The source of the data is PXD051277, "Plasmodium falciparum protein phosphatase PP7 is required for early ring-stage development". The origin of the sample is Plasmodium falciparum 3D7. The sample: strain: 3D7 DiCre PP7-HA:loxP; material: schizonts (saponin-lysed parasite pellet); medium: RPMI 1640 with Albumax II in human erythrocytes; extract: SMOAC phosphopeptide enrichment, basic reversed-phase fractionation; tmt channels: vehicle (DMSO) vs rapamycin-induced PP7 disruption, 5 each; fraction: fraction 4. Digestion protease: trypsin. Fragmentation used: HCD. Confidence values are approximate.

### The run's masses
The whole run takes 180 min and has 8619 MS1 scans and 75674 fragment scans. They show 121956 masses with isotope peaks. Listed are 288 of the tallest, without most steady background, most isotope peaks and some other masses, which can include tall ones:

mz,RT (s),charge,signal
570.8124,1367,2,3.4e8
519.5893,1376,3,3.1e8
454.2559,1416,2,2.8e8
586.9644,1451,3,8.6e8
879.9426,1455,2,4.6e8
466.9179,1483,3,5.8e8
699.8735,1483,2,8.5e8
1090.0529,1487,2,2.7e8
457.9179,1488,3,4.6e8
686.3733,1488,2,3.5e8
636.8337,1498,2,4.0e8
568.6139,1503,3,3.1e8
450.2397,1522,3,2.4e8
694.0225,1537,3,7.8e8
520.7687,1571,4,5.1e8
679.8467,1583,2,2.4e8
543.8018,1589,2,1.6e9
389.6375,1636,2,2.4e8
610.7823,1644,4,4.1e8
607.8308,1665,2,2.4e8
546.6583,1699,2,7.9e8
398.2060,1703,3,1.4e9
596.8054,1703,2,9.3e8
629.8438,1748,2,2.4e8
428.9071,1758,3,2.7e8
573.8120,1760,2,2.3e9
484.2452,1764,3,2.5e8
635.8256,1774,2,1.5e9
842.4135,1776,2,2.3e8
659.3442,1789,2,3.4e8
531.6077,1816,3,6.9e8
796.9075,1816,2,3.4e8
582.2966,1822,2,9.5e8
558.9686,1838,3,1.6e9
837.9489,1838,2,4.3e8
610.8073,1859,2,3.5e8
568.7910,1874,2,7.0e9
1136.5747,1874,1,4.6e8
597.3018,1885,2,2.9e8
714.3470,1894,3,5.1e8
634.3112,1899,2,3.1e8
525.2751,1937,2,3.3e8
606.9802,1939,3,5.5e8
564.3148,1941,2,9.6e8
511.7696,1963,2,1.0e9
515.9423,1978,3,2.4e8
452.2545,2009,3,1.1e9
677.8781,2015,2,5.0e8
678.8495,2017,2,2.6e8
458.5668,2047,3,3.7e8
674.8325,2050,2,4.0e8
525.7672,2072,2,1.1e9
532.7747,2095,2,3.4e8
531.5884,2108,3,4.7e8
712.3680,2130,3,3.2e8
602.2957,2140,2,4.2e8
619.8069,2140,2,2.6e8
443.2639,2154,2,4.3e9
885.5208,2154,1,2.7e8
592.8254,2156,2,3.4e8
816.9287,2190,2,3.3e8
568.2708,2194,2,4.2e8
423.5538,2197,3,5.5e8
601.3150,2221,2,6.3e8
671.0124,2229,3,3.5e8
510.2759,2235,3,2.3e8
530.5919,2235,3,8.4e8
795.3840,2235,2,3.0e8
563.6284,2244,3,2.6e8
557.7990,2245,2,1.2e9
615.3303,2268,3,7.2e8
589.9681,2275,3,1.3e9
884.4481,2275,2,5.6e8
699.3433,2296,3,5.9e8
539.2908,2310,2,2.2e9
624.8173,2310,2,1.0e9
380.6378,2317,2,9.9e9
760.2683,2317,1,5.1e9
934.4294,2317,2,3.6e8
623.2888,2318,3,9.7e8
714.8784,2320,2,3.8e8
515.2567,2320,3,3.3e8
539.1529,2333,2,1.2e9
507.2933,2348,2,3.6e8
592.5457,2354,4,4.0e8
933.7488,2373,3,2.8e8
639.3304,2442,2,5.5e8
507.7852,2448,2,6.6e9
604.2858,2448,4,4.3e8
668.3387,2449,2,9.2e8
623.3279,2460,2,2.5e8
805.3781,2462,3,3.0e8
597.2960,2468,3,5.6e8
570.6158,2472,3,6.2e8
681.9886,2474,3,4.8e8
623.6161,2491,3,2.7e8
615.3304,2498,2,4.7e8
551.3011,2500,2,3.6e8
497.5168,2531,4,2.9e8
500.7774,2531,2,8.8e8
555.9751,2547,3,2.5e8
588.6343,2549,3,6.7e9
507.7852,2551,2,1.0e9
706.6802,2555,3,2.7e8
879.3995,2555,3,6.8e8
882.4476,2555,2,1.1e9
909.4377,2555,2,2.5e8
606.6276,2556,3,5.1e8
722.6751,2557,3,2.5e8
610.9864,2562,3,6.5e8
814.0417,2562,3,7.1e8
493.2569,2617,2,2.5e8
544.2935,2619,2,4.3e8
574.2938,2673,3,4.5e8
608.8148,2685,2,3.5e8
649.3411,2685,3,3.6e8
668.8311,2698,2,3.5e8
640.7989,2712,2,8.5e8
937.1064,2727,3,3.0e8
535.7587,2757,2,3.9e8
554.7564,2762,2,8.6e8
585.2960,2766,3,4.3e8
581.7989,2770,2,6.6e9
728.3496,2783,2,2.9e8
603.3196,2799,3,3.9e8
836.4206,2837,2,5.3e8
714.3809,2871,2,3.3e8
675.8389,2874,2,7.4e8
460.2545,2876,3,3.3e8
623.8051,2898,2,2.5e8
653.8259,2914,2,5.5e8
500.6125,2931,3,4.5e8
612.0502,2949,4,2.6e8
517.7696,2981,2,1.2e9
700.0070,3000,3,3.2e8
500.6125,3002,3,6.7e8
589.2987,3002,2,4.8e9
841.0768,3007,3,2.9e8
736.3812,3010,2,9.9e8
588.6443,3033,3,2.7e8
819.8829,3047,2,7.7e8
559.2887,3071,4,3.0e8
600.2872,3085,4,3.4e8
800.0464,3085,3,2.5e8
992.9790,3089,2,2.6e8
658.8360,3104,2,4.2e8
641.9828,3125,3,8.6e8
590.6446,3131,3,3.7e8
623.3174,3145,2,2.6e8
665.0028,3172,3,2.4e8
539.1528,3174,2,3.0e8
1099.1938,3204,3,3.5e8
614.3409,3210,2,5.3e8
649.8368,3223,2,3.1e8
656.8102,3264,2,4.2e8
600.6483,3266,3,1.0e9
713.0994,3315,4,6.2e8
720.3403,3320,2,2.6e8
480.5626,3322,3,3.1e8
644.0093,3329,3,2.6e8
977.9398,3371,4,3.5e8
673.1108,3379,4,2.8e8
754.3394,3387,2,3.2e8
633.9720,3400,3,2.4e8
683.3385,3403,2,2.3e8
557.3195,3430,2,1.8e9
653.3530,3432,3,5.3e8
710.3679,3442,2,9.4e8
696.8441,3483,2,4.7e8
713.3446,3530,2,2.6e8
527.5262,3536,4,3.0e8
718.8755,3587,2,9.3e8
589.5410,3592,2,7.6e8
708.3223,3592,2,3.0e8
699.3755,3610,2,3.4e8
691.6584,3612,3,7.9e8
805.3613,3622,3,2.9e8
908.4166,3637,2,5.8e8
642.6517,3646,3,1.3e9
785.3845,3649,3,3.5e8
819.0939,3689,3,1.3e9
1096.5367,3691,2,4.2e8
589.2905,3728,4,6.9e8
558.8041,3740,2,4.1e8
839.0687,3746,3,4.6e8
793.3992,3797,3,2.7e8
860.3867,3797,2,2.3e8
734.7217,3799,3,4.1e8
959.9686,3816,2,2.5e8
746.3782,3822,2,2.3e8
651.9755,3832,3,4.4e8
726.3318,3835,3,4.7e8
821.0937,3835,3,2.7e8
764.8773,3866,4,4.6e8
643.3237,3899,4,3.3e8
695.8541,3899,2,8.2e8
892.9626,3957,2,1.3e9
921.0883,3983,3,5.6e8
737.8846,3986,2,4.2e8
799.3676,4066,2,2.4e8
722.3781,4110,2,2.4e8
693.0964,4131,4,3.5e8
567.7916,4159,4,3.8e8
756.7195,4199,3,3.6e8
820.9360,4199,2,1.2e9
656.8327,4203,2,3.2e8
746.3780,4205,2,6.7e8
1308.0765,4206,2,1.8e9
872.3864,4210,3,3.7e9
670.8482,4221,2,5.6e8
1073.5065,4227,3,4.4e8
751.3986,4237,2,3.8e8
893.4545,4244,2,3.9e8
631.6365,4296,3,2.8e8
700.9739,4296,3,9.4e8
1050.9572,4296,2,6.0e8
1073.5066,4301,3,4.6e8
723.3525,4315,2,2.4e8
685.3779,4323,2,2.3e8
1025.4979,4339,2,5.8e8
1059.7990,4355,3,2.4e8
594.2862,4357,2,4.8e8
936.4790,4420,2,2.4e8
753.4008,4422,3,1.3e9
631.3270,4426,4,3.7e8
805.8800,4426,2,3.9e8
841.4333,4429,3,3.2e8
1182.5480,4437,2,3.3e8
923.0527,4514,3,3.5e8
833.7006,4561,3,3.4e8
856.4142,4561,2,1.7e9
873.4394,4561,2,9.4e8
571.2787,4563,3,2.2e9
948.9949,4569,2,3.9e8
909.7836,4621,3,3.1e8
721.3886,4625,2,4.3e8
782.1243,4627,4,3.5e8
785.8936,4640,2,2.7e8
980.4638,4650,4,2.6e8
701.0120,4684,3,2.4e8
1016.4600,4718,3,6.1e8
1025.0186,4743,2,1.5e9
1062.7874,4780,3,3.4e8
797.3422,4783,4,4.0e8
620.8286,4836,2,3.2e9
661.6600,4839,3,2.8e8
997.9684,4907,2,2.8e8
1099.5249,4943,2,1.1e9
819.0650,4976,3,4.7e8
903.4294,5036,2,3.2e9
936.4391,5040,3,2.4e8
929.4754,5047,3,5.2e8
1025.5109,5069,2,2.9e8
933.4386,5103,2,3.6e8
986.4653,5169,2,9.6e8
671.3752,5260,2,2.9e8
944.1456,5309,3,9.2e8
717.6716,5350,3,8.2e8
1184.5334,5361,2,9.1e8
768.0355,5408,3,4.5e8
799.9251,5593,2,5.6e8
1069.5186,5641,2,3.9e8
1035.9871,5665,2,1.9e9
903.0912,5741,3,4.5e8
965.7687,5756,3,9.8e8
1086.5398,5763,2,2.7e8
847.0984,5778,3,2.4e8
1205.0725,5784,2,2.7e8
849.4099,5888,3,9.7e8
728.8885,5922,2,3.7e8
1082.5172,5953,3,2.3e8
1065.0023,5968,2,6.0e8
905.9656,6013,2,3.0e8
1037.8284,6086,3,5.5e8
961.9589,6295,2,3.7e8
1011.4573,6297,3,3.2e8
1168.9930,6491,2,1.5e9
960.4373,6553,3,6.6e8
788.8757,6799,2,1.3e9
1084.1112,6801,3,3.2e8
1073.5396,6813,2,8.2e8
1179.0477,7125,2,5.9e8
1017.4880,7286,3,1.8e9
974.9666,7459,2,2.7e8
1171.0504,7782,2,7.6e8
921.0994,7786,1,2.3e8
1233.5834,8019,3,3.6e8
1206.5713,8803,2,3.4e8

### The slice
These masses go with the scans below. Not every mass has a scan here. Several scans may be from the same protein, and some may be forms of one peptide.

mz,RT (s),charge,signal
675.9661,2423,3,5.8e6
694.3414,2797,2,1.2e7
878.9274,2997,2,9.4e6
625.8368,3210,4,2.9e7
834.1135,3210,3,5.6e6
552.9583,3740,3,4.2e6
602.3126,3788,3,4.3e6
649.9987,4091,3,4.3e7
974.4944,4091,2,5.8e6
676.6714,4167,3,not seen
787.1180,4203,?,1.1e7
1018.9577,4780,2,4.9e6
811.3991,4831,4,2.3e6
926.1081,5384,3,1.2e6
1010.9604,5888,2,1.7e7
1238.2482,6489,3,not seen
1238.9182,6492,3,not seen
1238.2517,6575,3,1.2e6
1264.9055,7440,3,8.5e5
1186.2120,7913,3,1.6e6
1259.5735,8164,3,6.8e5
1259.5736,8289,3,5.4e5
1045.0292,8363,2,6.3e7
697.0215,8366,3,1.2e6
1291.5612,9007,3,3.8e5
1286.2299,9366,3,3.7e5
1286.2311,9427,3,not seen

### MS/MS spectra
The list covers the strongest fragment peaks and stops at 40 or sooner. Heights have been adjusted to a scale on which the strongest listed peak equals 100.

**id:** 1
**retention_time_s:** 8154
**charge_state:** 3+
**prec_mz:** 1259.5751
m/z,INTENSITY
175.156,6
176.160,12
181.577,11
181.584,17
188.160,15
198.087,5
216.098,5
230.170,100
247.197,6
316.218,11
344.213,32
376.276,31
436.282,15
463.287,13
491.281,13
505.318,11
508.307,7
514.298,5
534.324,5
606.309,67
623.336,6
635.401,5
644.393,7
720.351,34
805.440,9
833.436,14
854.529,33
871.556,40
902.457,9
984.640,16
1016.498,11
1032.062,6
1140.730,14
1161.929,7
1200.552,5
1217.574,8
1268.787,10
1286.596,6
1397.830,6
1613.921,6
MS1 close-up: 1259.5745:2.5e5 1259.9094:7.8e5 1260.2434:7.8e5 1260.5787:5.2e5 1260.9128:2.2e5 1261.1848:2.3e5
Identified fragments:
- 376.276: y1
- 505.318: y2
- 871.556: y5
- 436.282: y5^2
- 984.640: y6
- 1140.730: y8
- 1268.787: y9
- 1397.830: y10
- 344.213: b1
- 491.281: b2
- 606.309: b3
- 720.351: b4
- 833.436: b5
- 644.393: y3-NH3
- 854.529: y5-NH3
- 902.457: b6-H3PO4
- 1016.498: b7-H3PO4
- 1217.574: b9-H3PO4
- 316.218: a1
- 463.287: a2
- 805.440: a5
- 198.087: internal-TN-H2O
- 216.098: internal-TN
- 230.170: cleaved tag
First choice: (tmt)-NFDNLS(ph)NSNS(ph)QIT(ph)EMTNEQGVIPLREK(tmt) - very weak, 25% / (tmt)-NFDNLS(ph)NSNS(ph)QITEMT(ph)NEQGVIPLREK(tmt) - very weak, 15% / (tmt)-NFDNLS(ph)NSNSQIT(ph)EMT(ph)NEQGVIPLREK(tmt) - very weak, 15% / (tmt)-NFDNLSNS(ph)NS(ph)QIT(ph)EMTNEQGVIPLREK(tmt) - very weak, 10% / anything else - very weak, 35%
Source protein: ethanolamine kinase (PF3D7_1124600, Q8IIB7), if the peptide is right

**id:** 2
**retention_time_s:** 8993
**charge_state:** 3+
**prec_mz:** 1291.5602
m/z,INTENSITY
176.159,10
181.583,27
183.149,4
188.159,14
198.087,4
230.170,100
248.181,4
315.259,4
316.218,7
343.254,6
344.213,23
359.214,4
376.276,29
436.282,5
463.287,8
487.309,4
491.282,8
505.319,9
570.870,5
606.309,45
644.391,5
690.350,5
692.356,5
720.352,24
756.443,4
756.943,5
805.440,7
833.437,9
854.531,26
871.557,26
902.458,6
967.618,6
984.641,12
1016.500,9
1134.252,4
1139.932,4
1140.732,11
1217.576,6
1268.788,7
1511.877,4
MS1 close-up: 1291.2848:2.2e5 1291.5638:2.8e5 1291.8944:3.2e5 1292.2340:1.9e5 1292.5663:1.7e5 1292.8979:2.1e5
Identified fragments:
- 376.276: y1
- 505.319: y2
- 871.557: y5
- 436.282: y5^2
- 984.641: y6
- 1140.732: y8
- 570.870: y8^2
- 1268.788: y9
- 1511.877: y11
- 756.443: y11^2
- 344.213: b1
- 491.282: b2
- 606.309: b3
- 720.352: b4
- 833.437: b5
- 487.309: y2-H2O
- 644.391: y3-NH3
- 854.531: y5-NH3
- 967.618: y6-NH3
- 902.458: b6-H3PO4
- 1016.500: b7-H3PO4
- 1217.576: b9-H3PO4
- 316.218: a1
- 463.287: a2
- 692.356: a4
- 805.440: a5
- 230.170: cleaved tag
- 756.943: y11^2 iso1
First choice: (tmt)-NFDNLS(ph)NSNS(ph)QIT(ph)EM(ox)T(ph)NEQGVIPLREK(tmt) - weak, 45% / (tmt)-NFDNLS(ph)NS(ph)NS(ph)QIT(ph)EM(ox)TNEQGVIPLREK(tmt) - very weak, 15% / (tmt)-NFDNLS(ph)NS(ph)NS(ph)QITEM(ox)T(ph)NEQGVIPLREK(tmt) - very weak, 15% / (tmt)-NFDNLSNS(ph)NS(ph)QIT(ph)EM(ox)T(ph)NEQGVIPLREK(tmt) - very weak, 10%
Source protein: ethanolamine kinase (PF3D7_1124600, Q8IIB7)

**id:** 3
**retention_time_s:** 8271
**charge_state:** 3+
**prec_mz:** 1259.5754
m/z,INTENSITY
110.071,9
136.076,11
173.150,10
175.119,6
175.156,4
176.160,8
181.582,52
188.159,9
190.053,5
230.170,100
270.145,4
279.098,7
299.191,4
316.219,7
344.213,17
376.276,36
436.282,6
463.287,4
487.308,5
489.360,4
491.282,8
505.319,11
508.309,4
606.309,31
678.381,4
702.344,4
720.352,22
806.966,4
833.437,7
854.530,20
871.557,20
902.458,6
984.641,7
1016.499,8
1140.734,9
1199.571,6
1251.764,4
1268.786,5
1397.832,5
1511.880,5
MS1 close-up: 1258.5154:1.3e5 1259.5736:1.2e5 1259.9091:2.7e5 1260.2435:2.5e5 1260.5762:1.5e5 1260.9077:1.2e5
Identified fragments:
- 376.276: y1
- 505.319: y2
- 871.557: y5
- 436.282: y5^2
- 984.641: y6
- 1140.734: y8
- 1268.786: y9
- 1397.832: y10
- 1511.880: y11
- 806.966: y12^2
- 344.213: b1
- 491.282: b2
- 606.309: b3
- 720.352: b4
- 833.437: b5
- 487.308: y2-H2O
- 854.530: y5-NH3
- 1251.764: y9-NH3
- 702.344: b4-H2O
- 902.458: b6-H3PO4
- 1016.499: b7-H3PO4
- 316.219: a1
- 463.287: a2
- 230.170: cleaved tag
First choice: (tmt)-NFDNLS(ph)NS(ph)NS(ph)QITEMTNEQGVIPLREK(tmt) - very weak, 35% / (tmt)-NFDNLS(ph)NS(ph)NSQIT(ph)EMTNEQGVIPLREK(tmt) - very weak, 25% / (tmt)-NFDNLS(ph)NSNS(ph)QIT(ph)EMTNEQGVIPLREK(tmt) - very weak, 25% / anything else - very weak, 15%
Source protein: ethanolamine kinase (PF3D7_1124600, Q8IIB7)

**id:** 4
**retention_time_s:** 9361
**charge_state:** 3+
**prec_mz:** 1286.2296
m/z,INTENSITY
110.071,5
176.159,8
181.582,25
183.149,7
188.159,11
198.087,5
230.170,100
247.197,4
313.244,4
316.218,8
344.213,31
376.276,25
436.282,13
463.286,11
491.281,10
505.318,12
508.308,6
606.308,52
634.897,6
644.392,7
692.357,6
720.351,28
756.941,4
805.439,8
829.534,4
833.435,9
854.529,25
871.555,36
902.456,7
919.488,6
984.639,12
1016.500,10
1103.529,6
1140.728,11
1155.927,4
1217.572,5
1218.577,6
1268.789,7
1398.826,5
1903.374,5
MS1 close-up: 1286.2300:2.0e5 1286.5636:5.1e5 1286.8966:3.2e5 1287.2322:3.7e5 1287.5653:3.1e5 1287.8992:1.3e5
Identified fragments:
- 376.276: y1
- 505.318: y2
- 871.555: y5
- 436.282: y5^2
- 984.639: y6
- 1140.728: y8
- 1268.789: y9
- 634.897: y9^2
- 344.213: b1
- 491.281: b2
- 606.308: b3
- 720.351: b4
- 833.435: b5
- 644.392: y3-NH3
- 854.529: y5-NH3
- 902.456: b6-H3PO4
- 1016.500: b7-H3PO4
- 1103.529: b8-H3PO4
- 1217.572: b9-H3PO4
- 316.218: a1
- 463.286: a2
- 692.357: a4
- 805.439: a5
- 230.170: cleaved tag
- 1218.577: b9-H3PO4 iso1
First choice: (tmt)-NFDNLS(ph)NSNS(ph)QIT(ph)EMT(ph)NEQGVIPLREK(tmt) - moderate, 65% / (tmt)-NFDNLSNS(ph)NS(ph)QIT(ph)EMT(ph)NEQGVIPLREK(tmt) - very weak, 20% / anything else - very weak, 15%
Source protein: ethanolamine kinase (PF3D7_1124600, Q8IIB7)

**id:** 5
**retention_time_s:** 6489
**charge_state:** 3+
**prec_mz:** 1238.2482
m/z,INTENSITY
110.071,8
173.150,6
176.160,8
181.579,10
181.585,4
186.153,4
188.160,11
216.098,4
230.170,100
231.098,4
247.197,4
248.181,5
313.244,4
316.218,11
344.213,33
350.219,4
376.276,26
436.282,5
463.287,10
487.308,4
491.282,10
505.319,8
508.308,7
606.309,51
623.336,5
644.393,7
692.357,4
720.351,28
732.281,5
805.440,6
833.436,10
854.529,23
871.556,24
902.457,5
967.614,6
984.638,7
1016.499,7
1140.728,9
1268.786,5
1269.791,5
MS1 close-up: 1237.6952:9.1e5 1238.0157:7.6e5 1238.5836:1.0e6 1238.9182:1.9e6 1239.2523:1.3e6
Identified fragments:
- 376.276: y1
- 505.319: y2
- 871.556: y5
- 436.282: y5^2
- 984.638: y6
- 1140.728: y8
- 1268.786: y9
- 344.213: b1
- 491.282: b2
- 606.309: b3
- 720.351: b4
- 833.436: b5
- 487.308: y2-H2O
- 644.393: y3-NH3
- 854.529: y5-NH3
- 967.614: y6-NH3
- 902.457: b6-H3PO4
- 1016.499: b7-H3PO4
- 316.218: a1
- 463.287: a2
- 692.357: a4
- 805.440: a5
- 216.098: internal-SQ
- 231.098: internal-TE
- 230.170: cleaved tag
- 1269.791: y9 iso1
First choice: (tmt)-NFDNLS(ph)NS(ph)NSQITEM(ox)TNEQGVIPLREK(tmt) - very weak, 25% / (tmt)-NFDNLS(ph)NSNS(ph)QITEM(ox)TNEQGVIPLREK(tmt) - very weak, 25% / (tmt)-NFDNLS(ph)NSNSQIT(ph)EM(ox)TNEQGVIPLREK(tmt) - very weak, 15% / (tmt)-NFDNLS(ph)NSNSQITEM(ox)T(ph)NEQGVIPLREK(tmt) - very weak, 15% / anything else - very weak, 20%
Source protein: ethanolamine kinase (PF3D7_1124600, Q8IIB7), if the peptide is right

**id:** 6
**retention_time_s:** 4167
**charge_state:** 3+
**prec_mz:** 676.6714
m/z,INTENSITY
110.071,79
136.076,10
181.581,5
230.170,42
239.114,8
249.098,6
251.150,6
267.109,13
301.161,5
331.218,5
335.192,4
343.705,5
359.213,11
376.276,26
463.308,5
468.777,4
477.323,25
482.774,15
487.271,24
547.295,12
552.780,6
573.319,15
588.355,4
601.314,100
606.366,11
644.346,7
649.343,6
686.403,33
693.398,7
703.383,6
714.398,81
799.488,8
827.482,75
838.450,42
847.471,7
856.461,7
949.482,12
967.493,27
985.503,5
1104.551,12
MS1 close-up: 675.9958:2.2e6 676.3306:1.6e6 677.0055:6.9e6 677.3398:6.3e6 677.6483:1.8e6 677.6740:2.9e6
Identified fragments: no ion series assigned
First choice: not identified

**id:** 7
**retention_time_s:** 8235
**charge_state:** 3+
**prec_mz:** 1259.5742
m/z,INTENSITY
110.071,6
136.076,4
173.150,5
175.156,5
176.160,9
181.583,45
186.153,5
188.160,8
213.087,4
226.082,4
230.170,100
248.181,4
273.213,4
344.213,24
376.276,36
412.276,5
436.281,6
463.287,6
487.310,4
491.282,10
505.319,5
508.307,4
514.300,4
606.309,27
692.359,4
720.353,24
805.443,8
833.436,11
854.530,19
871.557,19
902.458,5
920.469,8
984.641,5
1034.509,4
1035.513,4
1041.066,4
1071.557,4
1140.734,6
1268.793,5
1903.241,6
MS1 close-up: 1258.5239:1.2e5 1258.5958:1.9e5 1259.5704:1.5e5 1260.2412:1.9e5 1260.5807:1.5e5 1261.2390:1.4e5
Identified fragments:
- 376.276: y1
- 505.319: y2
- 871.557: y5
- 436.281: y5^2
- 984.641: y6
- 1140.734: y8
- 1268.793: y9
- 344.213: b1
- 491.282: b2
- 606.309: b3
- 720.353: b4
- 833.436: b5
- 920.469: b6
- 1034.509: b7
- 487.310: y2-H2O
- 854.530: y5-NH3
- 902.458: b6-H2O
- 463.287: a2
- 692.359: a4
- 805.443: a5
- 230.170: cleaved tag
- 1035.513: b7 iso1
First choice: (tmt)-NFDNLSNS(ph)NS(ph)QIT(ph)EMTNEQGVIPLREK(tmt) - very weak, 35% / (tmt)-NFDNLSNS(ph)NS(ph)QITEMT(ph)NEQGVIPLREK(tmt) - very weak, 30% / (tmt)-NFDNLSNS(ph)NSQIT(ph)EMT(ph)NEQGVIPLREK(tmt) - very weak, 20% / (tmt)-NFDNLSNSNS(ph)QIT(ph)EMT(ph)NEQGVIPLREK(tmt) - very weak, 10%
Source protein: ethanolamine kinase (PF3D7_1124600, Q8IIB7)

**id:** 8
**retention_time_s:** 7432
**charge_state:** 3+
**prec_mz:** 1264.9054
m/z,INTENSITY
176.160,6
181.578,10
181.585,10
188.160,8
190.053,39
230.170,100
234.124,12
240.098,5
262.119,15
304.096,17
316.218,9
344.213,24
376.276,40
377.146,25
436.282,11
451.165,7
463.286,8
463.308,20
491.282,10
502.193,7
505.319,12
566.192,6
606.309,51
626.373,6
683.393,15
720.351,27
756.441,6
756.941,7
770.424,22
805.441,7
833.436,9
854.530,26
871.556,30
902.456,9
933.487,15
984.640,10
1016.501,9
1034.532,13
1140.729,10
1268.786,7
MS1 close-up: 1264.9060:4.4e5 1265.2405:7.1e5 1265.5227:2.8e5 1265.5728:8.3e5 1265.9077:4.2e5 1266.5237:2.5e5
Identified fragments:
- 376.276: y1
- 505.319: y2
- 871.556: y5
- 436.282: y5^2
- 984.640: y6
- 1140.729: y8
- 1268.786: y9
- 756.441: y11^2
- 344.213: b1
- 491.282: b2
- 606.309: b3
- 720.351: b4
- 833.436: b5
- 854.530: y5-NH3
- 902.456: b6-H3PO4
- 1016.501: b7-H3PO4
- 316.218: a1
- 463.286: a2
- 805.441: a5
- 377.146: internal-FDN
- 230.170: cleaved tag
- 756.941: y11^2 iso1
First choice: (tmt)-NFDNLS(ph)NS(ph)NS(ph)QITEM(ox)TNEQGVIPLREK(tmt) - very weak, 20% / (tmt)-NFDNLS(ph)NS(ph)NSQITEM(ox)T(ph)NEQGVIPLREK(tmt) - very weak, 15% / (tmt)-NFDNLS(ph)NSNS(ph)QITEM(ox)T(ph)NEQGVIPLREK(tmt) - very weak, 15% / (tmt)-NFDNLS(ph)NS(ph)NSQIT(ph)EM(ox)TNEQGVIPLREK(tmt) - very weak, 15% / anything else - very weak, 35%
Source protein: ethanolamine kinase (PF3D7_1124600, Q8IIB7), if the peptide is right

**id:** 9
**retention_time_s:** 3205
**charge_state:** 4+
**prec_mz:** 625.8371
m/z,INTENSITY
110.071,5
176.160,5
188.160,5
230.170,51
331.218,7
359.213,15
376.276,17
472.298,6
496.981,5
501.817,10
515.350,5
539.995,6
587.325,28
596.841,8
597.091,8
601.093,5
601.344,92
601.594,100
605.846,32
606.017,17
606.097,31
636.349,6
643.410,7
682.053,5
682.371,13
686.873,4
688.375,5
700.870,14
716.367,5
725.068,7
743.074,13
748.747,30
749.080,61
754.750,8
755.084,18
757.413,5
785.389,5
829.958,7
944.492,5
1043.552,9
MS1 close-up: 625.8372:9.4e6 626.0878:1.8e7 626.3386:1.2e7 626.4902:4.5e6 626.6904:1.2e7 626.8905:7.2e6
Identified fragments:
- 376.276: y1
- 501.817: y6^2
- 496.981: y8^3
- 539.995: y9^3
- 359.213: b1
- 472.298: b2
- 587.325: b3
- 716.367: b4
- 515.350: y2-NH3
- 643.410: y3-NH3
- 785.389: b5-H3PO4
- 636.349: b7-H3PO4^2
- 700.870: b8-H3PO4^2
- 757.413: b9-H3PO4^2
- 331.218: a1
- 688.375: a4
- 601.344: prec-H3PO4^4
- 230.170: cleaved tag
- 601.594: prec-H3PO4^4 iso1
First choice: (tmt)-EIDES(ph)EK(tmt)EITQQRK(tmt) - very strong, 99%
Source protein: ethanolamine kinase (PF3D7_1124600, Q8IIB7)

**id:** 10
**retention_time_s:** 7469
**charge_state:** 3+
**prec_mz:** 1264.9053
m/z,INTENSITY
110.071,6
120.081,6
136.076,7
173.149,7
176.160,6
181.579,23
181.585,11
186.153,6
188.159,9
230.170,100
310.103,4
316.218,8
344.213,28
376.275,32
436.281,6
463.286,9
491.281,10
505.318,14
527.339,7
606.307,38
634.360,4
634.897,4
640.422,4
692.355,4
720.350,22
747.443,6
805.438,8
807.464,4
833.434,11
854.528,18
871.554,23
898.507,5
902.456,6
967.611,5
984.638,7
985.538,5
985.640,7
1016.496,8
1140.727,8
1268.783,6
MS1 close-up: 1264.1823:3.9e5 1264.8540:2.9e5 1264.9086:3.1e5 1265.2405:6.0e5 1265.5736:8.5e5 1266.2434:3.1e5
Identified fragments:
- 376.275: y1
- 505.318: y2
- 871.554: y5
- 436.281: y5^2
- 984.638: y6
- 1140.727: y8
- 1268.783: y9
- 634.897: y9^2
- 344.213: b1
- 491.281: b2
- 606.307: b3
- 720.350: b4
- 833.434: b5
- 854.528: y5-NH3
- 967.611: y6-NH3
- 902.456: b6-H3PO4
- 1016.496: b7-H3PO4
- 316.218: a1
- 463.286: a2
- 692.355: a4
- 805.438: a5
- 120.081: imm. F
- 230.170: cleaved tag
- 985.640: y6 iso1
First choice: (tmt)-NFDNLS(ph)NS(ph)NS(ph)QITEM(ox)TNEQGVIPLREK(tmt) - very weak, 20% / (tmt)-NFDNLS(ph)NS(ph)NSQITEM(ox)T(ph)NEQGVIPLREK(tmt) - very weak, 15% / (tmt)-NFDNLS(ph)NSNS(ph)QITEM(ox)T(ph)NEQGVIPLREK(tmt) - very weak, 15% / (tmt)-NFDNLS(ph)NS(ph)NSQIT(ph)EM(ox)TNEQGVIPLREK(tmt) - very weak, 15% / anything else - very weak, 35%
Source protein: ethanolamine kinase (PF3D7_1124600, Q8IIB7), if the peptide is right

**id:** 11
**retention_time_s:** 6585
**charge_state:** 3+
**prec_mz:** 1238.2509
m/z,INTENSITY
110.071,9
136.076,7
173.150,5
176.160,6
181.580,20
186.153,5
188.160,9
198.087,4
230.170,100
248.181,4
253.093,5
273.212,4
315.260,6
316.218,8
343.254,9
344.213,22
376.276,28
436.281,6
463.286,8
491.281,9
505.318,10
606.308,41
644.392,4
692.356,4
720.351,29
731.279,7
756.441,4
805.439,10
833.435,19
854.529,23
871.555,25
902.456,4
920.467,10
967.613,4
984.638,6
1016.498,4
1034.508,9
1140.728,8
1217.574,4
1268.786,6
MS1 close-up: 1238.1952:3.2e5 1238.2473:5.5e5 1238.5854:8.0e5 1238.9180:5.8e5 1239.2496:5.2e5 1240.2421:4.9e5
Identified fragments:
- 376.276: y1
- 505.318: y2
- 871.555: y5
- 436.281: y5^2
- 984.638: y6
- 1140.728: y8
- 1268.786: y9
- 756.441: y11^2
- 344.213: b1
- 491.281: b2
- 606.308: b3
- 720.351: b4
- 833.435: b5
- 920.467: b6
- 1034.508: b7
- 644.392: y3-NH3
- 854.529: y5-NH3
- 967.613: y6-NH3
- 902.456: b6-H2O
- 1016.498: b7-H2O
- 1217.574: b9-H3PO4
- 316.218: a1
- 463.286: a2
- 692.356: a4
- 805.439: a5
- 230.170: cleaved tag
First choice: (tmt)-NFDNLSNS(ph)NS(ph)QITEM(ox)TNEQGVIPLREK(tmt) - very weak, 30% / (tmt)-NFDNLSNS(ph)NSQIT(ph)EM(ox)TNEQGVIPLREK(tmt) - very weak, 20% / (tmt)-NFDNLSNS(ph)NSQITEM(ox)T(ph)NEQGVIPLREK(tmt) - very weak, 20% / (tmt)-NFDNLSNSNS(ph)QIT(ph)EM(ox)TNEQGVIPLREK(tmt) - very weak, 10% / anything else - very weak, 20%
Source protein: ethanolamine kinase (PF3D7_1124600, Q8IIB7), if the peptide is right

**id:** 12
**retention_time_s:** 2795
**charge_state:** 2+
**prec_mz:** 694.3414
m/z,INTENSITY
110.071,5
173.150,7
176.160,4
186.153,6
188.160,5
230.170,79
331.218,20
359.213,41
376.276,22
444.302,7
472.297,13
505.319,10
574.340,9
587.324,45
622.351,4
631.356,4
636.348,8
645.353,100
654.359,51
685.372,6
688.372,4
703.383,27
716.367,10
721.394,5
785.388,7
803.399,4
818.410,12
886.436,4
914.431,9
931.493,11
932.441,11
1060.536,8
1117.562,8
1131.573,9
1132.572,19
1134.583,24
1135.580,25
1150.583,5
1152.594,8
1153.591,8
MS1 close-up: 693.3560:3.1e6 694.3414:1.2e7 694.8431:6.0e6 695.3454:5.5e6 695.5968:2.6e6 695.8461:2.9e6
Relative to scan 9, the neutral mass is about 1112.65 Da lighter. Recurring here: scan 9's b1, b2, b3, b4 and y1.
Identified fragments:
- 376.276: y1
- 505.319: y2
- 359.213: b1
- 472.297: b2
- 587.324: b3
- 716.367: b4
- 574.340: y3-H3PO4
- 703.383: y4-H3PO4
- 818.410: y5-H3PO4
- 931.493: y6-H3PO4
- 785.388: b5-H3PO4
- 914.431: b6-H3PO4
- 331.218: a1
- 444.302: a2
- 688.372: a4
- 645.353: prec-H3PO4^2
- 230.170: cleaved tag
First choice: (tmt)-EIDES(ph)EK(tmt) - very strong, 99%
Source protein: ethanolamine kinase (PF3D7_1124600, Q8IIB7)

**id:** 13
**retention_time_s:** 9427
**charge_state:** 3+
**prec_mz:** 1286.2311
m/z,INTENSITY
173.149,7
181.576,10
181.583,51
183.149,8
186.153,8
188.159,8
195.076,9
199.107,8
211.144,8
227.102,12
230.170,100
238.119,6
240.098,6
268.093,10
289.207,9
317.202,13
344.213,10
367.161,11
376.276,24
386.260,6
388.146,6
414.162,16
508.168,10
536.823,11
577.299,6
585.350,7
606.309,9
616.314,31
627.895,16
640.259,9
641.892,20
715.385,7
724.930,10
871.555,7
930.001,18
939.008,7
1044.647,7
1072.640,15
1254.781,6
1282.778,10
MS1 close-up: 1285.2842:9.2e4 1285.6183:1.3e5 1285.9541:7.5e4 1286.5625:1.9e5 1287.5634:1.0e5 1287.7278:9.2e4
Identified fragments:
- 376.276: y1
- 871.555: y5
- 344.213: b1
- 606.309: b3
- 230.170: cleaved tag
First choice: (tmt)-NFDNLS(ph)NS(ph)NS(ph)QIT(ph)EMTNEQGVIPLREK(tmt) - very weak, 15% / (tmt)-NFDNLS(ph)NS(ph)NS(ph)QITEMT(ph)NEQGVIPLREK(tmt) - very weak, 15% / (tmt)-NFDNLS(ph)NSNS(ph)QIT(ph)EMT(ph)NEQGVIPLREK(tmt) - very weak, 10% / (tmt)-NFDNLS(ph)NS(ph)NSQIT(ph)EMT(ph)NEQGVIPLREK(tmt) - very weak, 10% / anything else - weak, 50%
Source protein: ethanolamine kinase (PF3D7_1124600, Q8IIB7), if the peptide is right

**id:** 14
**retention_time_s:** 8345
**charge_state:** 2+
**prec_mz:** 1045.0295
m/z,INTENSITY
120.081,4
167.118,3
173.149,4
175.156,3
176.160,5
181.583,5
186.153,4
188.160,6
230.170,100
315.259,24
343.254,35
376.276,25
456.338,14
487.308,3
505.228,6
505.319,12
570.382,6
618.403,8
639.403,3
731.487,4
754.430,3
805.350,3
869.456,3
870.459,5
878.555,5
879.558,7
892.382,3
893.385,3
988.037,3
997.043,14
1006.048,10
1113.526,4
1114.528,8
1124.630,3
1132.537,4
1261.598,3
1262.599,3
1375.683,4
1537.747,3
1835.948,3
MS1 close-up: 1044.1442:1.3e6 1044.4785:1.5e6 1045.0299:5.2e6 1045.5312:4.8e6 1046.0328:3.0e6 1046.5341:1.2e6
Identified fragments:
- 376.276: y1
- 505.319: y2
- 618.403: y3
- 731.487: y4
- 878.555: y5
- 343.254: b1
- 456.338: b2
- 570.382: b3
- 487.308: y2-H2O
- 639.403: b4-H3PO4
- 754.430: b5-H3PO4
- 869.456: b6-H3PO4
- 1113.526: b8-H3PO4
- 315.259: a1
- 505.228: internal-EDFL
- 120.081: imm. F
- 230.170: cleaved tag
First choice: (tmt)-IINS(ph)DDEDFLLEK(tmt) - very strong, 99%
Source protein: Glycosylphosphatidylinositol anchor attachment 1 protein, putative (PF3D7_1369000, C0H5L4)

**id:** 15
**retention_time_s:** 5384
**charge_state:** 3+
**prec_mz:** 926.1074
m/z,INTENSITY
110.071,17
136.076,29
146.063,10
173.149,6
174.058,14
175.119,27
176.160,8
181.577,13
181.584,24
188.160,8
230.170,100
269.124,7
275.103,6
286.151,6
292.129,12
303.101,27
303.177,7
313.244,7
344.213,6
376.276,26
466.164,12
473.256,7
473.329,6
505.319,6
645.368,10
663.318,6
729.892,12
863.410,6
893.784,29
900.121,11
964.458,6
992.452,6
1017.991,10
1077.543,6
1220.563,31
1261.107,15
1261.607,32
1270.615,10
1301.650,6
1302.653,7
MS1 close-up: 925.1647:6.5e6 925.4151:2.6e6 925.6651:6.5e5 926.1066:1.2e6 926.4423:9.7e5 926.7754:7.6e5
Identified fragments:
- 175.119: y1
- 303.177: y2
- 645.368: y5
- 174.058: b1
- 303.101: b2
- 466.164: b3
- 863.410: b6
- 992.452: b7
- 1220.563: b9
- 286.151: y2-NH3
- 729.892: y10-H3PO4^2
- 146.063: a1
- 275.103: a2
- 964.458: a7
- 136.076: imm. Y
- 230.170: cleaved tag
First choice: (ac)-MEYQLREIDES(ph)EK(tmt)EITQQR - strong, 95%
Source protein: ethanolamine kinase (PF3D7_1124600, Q8IIB7)

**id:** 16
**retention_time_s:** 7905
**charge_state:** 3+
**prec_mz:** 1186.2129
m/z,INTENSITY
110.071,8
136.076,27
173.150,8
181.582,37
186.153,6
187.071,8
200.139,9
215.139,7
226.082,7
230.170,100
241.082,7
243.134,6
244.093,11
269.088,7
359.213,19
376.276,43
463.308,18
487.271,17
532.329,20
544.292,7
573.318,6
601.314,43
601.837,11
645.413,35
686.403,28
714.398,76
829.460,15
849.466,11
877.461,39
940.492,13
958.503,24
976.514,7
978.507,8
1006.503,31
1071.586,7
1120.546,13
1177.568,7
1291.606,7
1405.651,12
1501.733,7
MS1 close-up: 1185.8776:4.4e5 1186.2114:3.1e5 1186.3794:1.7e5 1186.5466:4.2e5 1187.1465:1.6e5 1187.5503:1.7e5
Identified fragments: no ion series assigned
First choice: not identified

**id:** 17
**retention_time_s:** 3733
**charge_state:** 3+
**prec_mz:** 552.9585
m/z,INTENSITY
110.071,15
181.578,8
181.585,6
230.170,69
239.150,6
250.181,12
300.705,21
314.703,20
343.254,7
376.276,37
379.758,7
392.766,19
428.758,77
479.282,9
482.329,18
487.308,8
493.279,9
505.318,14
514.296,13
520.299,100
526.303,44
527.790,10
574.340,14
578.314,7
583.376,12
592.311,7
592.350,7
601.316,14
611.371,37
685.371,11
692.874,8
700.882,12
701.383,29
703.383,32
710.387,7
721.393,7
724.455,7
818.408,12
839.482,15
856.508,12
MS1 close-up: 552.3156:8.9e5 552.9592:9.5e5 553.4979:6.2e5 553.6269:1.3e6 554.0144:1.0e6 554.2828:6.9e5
Compared with scan 12, this peptide measures about 269.19 Da heavier. Shared peaks include scan 12's y1 and y2. Moved by the same mass: scan 12's b3 to 856.508 (b5 here).
Identified fragments:
- 376.276: y1
- 505.318: y2
- 343.254: b1
- 250.181: b2^2
- 314.703: b3^2
- 856.508: b5
- 428.758: b5^2
- 493.279: b6^2
- 487.308: y2-H2O
- 574.340: y3-H3PO4
- 703.383: y4-H3PO4
- 818.408: y5-H3PO4
- 482.329: b2-NH3
- 611.371: b3-NH3
- 724.455: b4-NH3
- 839.482: b5-NH3
- 527.790: b7-H3PO4^2
- 592.311: b8-H3PO4^2
- 520.299: prec-H3PO4^3
- 230.170: cleaved tag
First choice: (tmt)-LREIDES(ph)EK(tmt) - very strong, 99%
Source protein: ethanolamine kinase (PF3D7_1124600, Q8IIB7)

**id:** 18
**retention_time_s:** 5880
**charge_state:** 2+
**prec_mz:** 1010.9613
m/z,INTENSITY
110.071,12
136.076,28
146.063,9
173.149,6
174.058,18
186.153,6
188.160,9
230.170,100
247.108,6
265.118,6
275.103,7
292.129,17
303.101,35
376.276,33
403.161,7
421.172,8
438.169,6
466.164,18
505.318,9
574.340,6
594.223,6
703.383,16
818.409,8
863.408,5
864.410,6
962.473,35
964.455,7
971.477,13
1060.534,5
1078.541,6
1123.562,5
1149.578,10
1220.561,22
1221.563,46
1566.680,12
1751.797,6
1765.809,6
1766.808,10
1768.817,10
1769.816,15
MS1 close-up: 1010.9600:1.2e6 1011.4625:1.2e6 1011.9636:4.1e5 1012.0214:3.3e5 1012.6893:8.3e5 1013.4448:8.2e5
Against scan 15, this peptide measures about 755.39 Da lighter. Shared peaks include that scan's b1, b2, b3, b6 and b9.
Identified fragments:
- 376.276: y1
- 505.318: y2
- 174.058: b1
- 303.101: b2
- 466.164: b3
- 594.223: b4
- 863.408: b6
- 1220.561: b9
- 574.340: y3-H3PO4
- 703.383: y4-H3PO4
- 818.409: y5-H3PO4
- 1060.534: y7-H3PO4
- 146.063: a1
- 275.103: a2
- 438.169: a3
- 403.161: internal-EYQ-H2O
- 421.172: internal-EYQ
- 136.076: imm. Y
- 230.170: cleaved tag
- 864.410: b6 iso1
First choice: (ac)-MEYQLREIDES(ph)EK(tmt) - very strong, 99%
Source protein: ethanolamine kinase (PF3D7_1124600, Q8IIB7)

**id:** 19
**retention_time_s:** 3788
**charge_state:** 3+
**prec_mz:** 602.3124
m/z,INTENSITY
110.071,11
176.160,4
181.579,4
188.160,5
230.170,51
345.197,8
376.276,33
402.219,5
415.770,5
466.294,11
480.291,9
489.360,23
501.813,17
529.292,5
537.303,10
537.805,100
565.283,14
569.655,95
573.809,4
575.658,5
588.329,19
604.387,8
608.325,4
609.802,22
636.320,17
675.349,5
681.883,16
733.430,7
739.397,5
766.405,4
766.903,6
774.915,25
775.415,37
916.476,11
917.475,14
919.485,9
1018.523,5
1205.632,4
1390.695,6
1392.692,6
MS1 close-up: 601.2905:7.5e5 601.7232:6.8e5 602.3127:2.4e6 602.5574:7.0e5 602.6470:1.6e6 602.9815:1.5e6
Identified fragments:
- 376.276: y1
- 489.360: y2
- 604.387: y3
- 733.430: y4
- 345.197: b1
- 402.219: b2
- 565.283: b3
- 636.320: b4
- 681.883: y10-H3PO4^2
- 609.802: b9-H3PO4^2
- 608.325: a4
- 569.655: prec-H3PO4^3
- 230.170: cleaved tag
First choice: (tmt)-DGYALS(ph)REDIK(tmt) - very strong, 99%
Source protein: ethanolamine kinase (PF3D7_1124600, Q8IIB7)

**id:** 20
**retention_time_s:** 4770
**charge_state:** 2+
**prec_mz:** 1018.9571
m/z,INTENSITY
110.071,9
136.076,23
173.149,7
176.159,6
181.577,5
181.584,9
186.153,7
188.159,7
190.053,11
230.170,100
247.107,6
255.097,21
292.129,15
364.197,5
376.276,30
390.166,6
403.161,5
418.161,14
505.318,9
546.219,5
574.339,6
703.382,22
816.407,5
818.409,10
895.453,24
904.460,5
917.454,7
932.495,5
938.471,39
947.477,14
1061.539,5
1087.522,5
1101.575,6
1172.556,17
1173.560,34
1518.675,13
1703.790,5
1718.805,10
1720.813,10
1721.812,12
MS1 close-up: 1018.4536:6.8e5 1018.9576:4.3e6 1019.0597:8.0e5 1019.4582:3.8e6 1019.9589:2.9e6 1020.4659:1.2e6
Against scan 18, this peptide measures about 15.99 Da heavier. Shared peaks include that scan's y1 and y2. Shifted by that mass: that scan's b1 to 190.053.
Identified fragments:
- 376.276: y1
- 505.318: y2
- 1718.805: y11
- 190.053: b1
- 574.339: y3-H3PO4
- 703.382: y4-H3PO4
- 818.409: y5-H3PO4
- 255.097: b2-CH4SO
- 418.161: b3-CH4SO
- 546.219: b4-CH4SO
- 1172.556: b9-CH4SO
- 136.076: imm. Y
- 230.170: cleaved tag
First choice: (ac)-M(ox)EYQLREIDES(ph)EK(tmt) - very strong, 99%
Source protein: ethanolamine kinase (PF3D7_1124600, Q8IIB7)

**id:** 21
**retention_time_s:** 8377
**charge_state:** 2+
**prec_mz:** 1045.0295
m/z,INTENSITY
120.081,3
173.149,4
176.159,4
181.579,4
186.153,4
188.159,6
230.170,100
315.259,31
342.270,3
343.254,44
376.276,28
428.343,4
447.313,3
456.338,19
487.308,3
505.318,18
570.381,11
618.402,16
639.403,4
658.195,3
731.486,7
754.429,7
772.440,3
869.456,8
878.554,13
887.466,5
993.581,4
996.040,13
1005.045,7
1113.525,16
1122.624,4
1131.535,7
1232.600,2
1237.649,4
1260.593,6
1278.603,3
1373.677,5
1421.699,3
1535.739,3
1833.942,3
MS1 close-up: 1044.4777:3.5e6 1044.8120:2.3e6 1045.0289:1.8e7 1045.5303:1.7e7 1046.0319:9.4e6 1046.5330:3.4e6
Same precursor as scan 14. Recurring here: scan 14's b1, b2, b3, y1, y2, y3, y4 and y5.
Identified fragments:
- 376.276: y1
- 505.318: y2
- 618.402: y3
- 731.486: y4
- 878.554: y5
- 993.581: y6
- 1122.624: y7
- 1237.649: y8
- 343.254: b1
- 456.338: b2
- 570.381: b3
- 487.308: y2-H2O
- 1421.699: y10-H3PO4
- 1535.739: y11-H3PO4
- 639.403: b4-H3PO4
- 754.429: b5-H3PO4
- 869.456: b6-H3PO4
- 1113.525: b8-H3PO4
- 1260.593: b9-H3PO4
- 1373.677: b10-H3PO4
- 315.259: a1
- 428.343: a2
- 996.040: prec-H3PO4^2
- 120.081: imm. F
- 230.170: cleaved tag
First choice: (tmt)-IINS(ph)DDEDFLLEK(tmt) - very strong, 99%
Source protein: Glycosylphosphatidylinositol anchor attachment 1 protein, putative (PF3D7_1369000, C0H5L4)

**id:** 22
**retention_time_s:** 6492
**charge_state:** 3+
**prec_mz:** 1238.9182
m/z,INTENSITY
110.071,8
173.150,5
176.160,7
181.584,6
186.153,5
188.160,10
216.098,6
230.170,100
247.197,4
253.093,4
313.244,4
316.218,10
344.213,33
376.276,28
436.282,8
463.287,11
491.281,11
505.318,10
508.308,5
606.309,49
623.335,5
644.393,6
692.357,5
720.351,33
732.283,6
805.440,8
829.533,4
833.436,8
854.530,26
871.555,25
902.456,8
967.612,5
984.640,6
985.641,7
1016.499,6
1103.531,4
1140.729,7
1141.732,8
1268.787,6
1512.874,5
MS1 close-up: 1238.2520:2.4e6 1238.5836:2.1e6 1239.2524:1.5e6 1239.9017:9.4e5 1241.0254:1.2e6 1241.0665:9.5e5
Identified fragments:
- 376.276: y1
- 505.318: y2
- 871.555: y5
- 436.282: y5^2
- 984.640: y6
- 1140.729: y8
- 1268.787: y9
- 344.213: b1
- 491.281: b2
- 606.309: b3
- 720.351: b4
- 833.436: b5
- 644.393: y3-NH3
- 854.530: y5-NH3
- 967.612: y6-NH3
- 902.456: b6-H3PO4
- 1016.499: b7-H3PO4
- 1103.531: b8-H3PO4
- 316.218: a1
- 463.287: a2
- 692.357: a4
- 805.440: a5
- 216.098: internal-TN
- 230.170: cleaved tag
- 985.641: y6 iso1
- 1141.732: y8 iso1
First choice: (tmt)-NFDNLS(ph)NSNS(ph)QITEM(ox)TNEQGVIPLREK(tmt) selected as M+2 - very weak, 30% / (tmt)-NFDNLS(ph)NSNSQITEM(ox)T(ph)NEQGVIPLREK(tmt) selected as M+2 - very weak, 15% / (tmt)-NFDNLS(ph)NSNSQIT(ph)EM(ox)TNEQGVIPLREK(tmt) selected as M+2 - very weak, 15% / (tmt)-NFDNLSNS(ph)NS(ph)QITEM(ox)TNEQGVIPLREK(tmt) selected as M+2 - very weak, 10% / anything else - very weak, 30%
Source protein: ethanolamine kinase (PF3D7_1124600, Q8IIB7), if the peptide is right

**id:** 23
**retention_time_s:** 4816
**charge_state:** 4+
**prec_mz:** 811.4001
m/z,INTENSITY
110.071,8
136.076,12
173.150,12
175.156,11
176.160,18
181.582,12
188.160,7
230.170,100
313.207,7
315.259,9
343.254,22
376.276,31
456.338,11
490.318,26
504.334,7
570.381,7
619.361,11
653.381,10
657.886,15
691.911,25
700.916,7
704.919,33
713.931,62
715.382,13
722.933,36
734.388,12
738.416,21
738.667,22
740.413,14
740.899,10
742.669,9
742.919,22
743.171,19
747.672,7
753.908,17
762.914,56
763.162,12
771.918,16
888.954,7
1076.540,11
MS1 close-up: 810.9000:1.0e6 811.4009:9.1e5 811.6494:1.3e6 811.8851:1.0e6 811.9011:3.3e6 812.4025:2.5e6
Identified fragments: no ion series assigned
First choice: no peptide assigned

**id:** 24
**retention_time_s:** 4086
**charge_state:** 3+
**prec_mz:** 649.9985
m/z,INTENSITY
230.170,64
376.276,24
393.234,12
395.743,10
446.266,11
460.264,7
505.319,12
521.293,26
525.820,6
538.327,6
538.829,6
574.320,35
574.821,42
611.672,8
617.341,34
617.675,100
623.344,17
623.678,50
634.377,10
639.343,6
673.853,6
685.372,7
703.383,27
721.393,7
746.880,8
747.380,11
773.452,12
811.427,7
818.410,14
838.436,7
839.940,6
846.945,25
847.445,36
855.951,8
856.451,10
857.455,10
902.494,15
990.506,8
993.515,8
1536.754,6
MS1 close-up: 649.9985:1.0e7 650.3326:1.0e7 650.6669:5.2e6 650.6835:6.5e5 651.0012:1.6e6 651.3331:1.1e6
Compared with scan 17, this peptide measures about 291.12 Da heavier. The peaks in common include scan 17's y1 and y2. Shifted by that mass, divided by the ion's charge: that scan's b1 to 634.377 (b3 here), b2^2 to 395.743 (b4^2 here), b3^2 to 460.264 (b5^2 here), b5^2 to 574.320 (b7^2 here).
Identified fragments:
- 376.276: y1
- 505.319: y2
- 393.234: b1
- 521.293: b2
- 634.377: b3
- 395.743: b4^2
- 460.264: b5^2
- 574.320: b7^2
- 703.383: y4-H3PO4
- 818.410: y5-H3PO4
- 773.452: b4-NH3
- 902.494: b5-NH3
- 617.341: prec-H3PO4^3
- 230.170: cleaved tag
- 574.821: b7^2 iso1
First choice: (tmt)-YQLREIDES(ph)EK(tmt) - very strong, 99%
Source protein: ethanolamine kinase (PF3D7_1124600, Q8IIB7)

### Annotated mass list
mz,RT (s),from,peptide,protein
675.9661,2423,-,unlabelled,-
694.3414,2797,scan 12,(tmt)-EIDES(ph)EK(tmt),ethanolamine kinase (Q8IIB7)
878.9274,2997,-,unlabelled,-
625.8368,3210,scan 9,(tmt)-EIDES(ph)EK(tmt)EITQQRK(tmt),ethanolamine kinase (Q8IIB7)
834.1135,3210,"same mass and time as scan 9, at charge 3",(tmt)-EIDES(ph)EK(tmt)EITQQRK(tmt),ethanolamine kinase (Q8IIB7)
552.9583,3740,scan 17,(tmt)-LREIDES(ph)EK(tmt),ethanolamine kinase (Q8IIB7)
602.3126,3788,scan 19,(tmt)-DGYALS(ph)REDIK(tmt),ethanolamine kinase (Q8IIB7)
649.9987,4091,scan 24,(tmt)-YQLREIDES(ph)EK(tmt),ethanolamine kinase (Q8IIB7)
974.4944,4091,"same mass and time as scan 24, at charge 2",(tmt)-YQLREIDES(ph)EK(tmt),ethanolamine kinase (Q8IIB7)
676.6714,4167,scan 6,unlabelled,-
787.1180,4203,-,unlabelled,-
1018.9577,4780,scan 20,(ac)-M(ox)EYQLREIDES(ph)EK(tmt),ethanolamine kinase (Q8IIB7)
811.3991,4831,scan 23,unlabelled,-
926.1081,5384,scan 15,(ac)-MEYQLREIDES(ph)EK(tmt)EITQQR,ethanolamine kinase (Q8IIB7)
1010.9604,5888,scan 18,(ac)-MEYQLREIDES(ph)EK(tmt),ethanolamine kinase (Q8IIB7)
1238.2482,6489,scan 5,(tmt)-NFDNLS(ph)NS(ph)NSQITEM(ox)TNEQGVIPLREK(tmt) (only a guess),"ethanolamine kinase (Q8IIB7), if the peptide is right"
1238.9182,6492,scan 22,(tmt)-NFDNLS(ph)NSNS(ph)QITEM(ox)TNEQGVIPLREK(tmt) selected as M+2 (only a guess),"ethanolamine kinase (Q8IIB7), if the peptide is right"
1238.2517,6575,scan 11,(tmt)-NFDNLSNS(ph)NS(ph)QITEM(ox)TNEQGVIPLREK(tmt) (only a guess),"ethanolamine kinase (Q8IIB7), if the peptide is right"
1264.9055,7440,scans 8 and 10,(tmt)-NFDNLS(ph)NS(ph)NS(ph)QITEM(ox)TNEQGVIPLREK(tmt) (only a guess),"ethanolamine kinase (Q8IIB7), if the peptide is right"
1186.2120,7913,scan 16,unlabelled,-
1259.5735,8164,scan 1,(tmt)-NFDNLS(ph)NSNS(ph)QIT(ph)EMTNEQGVIPLREK(tmt) (only a guess),"ethanolamine kinase (Q8IIB7), if the peptide is right"
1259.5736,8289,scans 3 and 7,(tmt)-NFDNLS(ph)NS(ph)NS(ph)QITEMTNEQGVIPLREK(tmt) (site uncertain),ethanolamine kinase (Q8IIB7)
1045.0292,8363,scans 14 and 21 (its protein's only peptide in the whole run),(tmt)-IINS(ph)DDEDFLLEK(tmt),"Glycosylphosphatidylinositol anchor attachment 1 protein, putative (C0H5L4) (rests on one peptide)"
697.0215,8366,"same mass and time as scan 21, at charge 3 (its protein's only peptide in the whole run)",(tmt)-IINS(ph)DDEDFLLEK(tmt),"Glycosylphosphatidylinositol anchor attachment 1 protein, putative (C0H5L4) (rests on one peptide)"
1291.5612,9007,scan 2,(tmt)-NFDNLS(ph)NSNS(ph)QIT(ph)EM(ox)T(ph)NEQGVIPLREK(tmt) (site uncertain),ethanolamine kinase (Q8IIB7)
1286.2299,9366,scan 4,(tmt)-NFDNLS(ph)NSNS(ph)QIT(ph)EMT(ph)NEQGVIPLREK(tmt) (site uncertain),ethanolamine kinase (Q8IIB7)
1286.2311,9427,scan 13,(tmt)-NFDNLS(ph)NS(ph)NS(ph)QIT(ph)EMTNEQGVIPLREK(tmt) (only a guess),"ethanolamine kinase (Q8IIB7), if the peptide is right"

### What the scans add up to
- Scans 2, 3, 4, 7, 9, 12, 15, 17, 18, 19, 20 and 24: 8 peptides of ethanolamine kinase (PF3D7_1124600, Q8IIB7). These scans cover residues 1-20, 28-54 and 183-193 of its 423 residues. Scans 1, 5, 8, 10, 11, 13 and 22 may belong here too.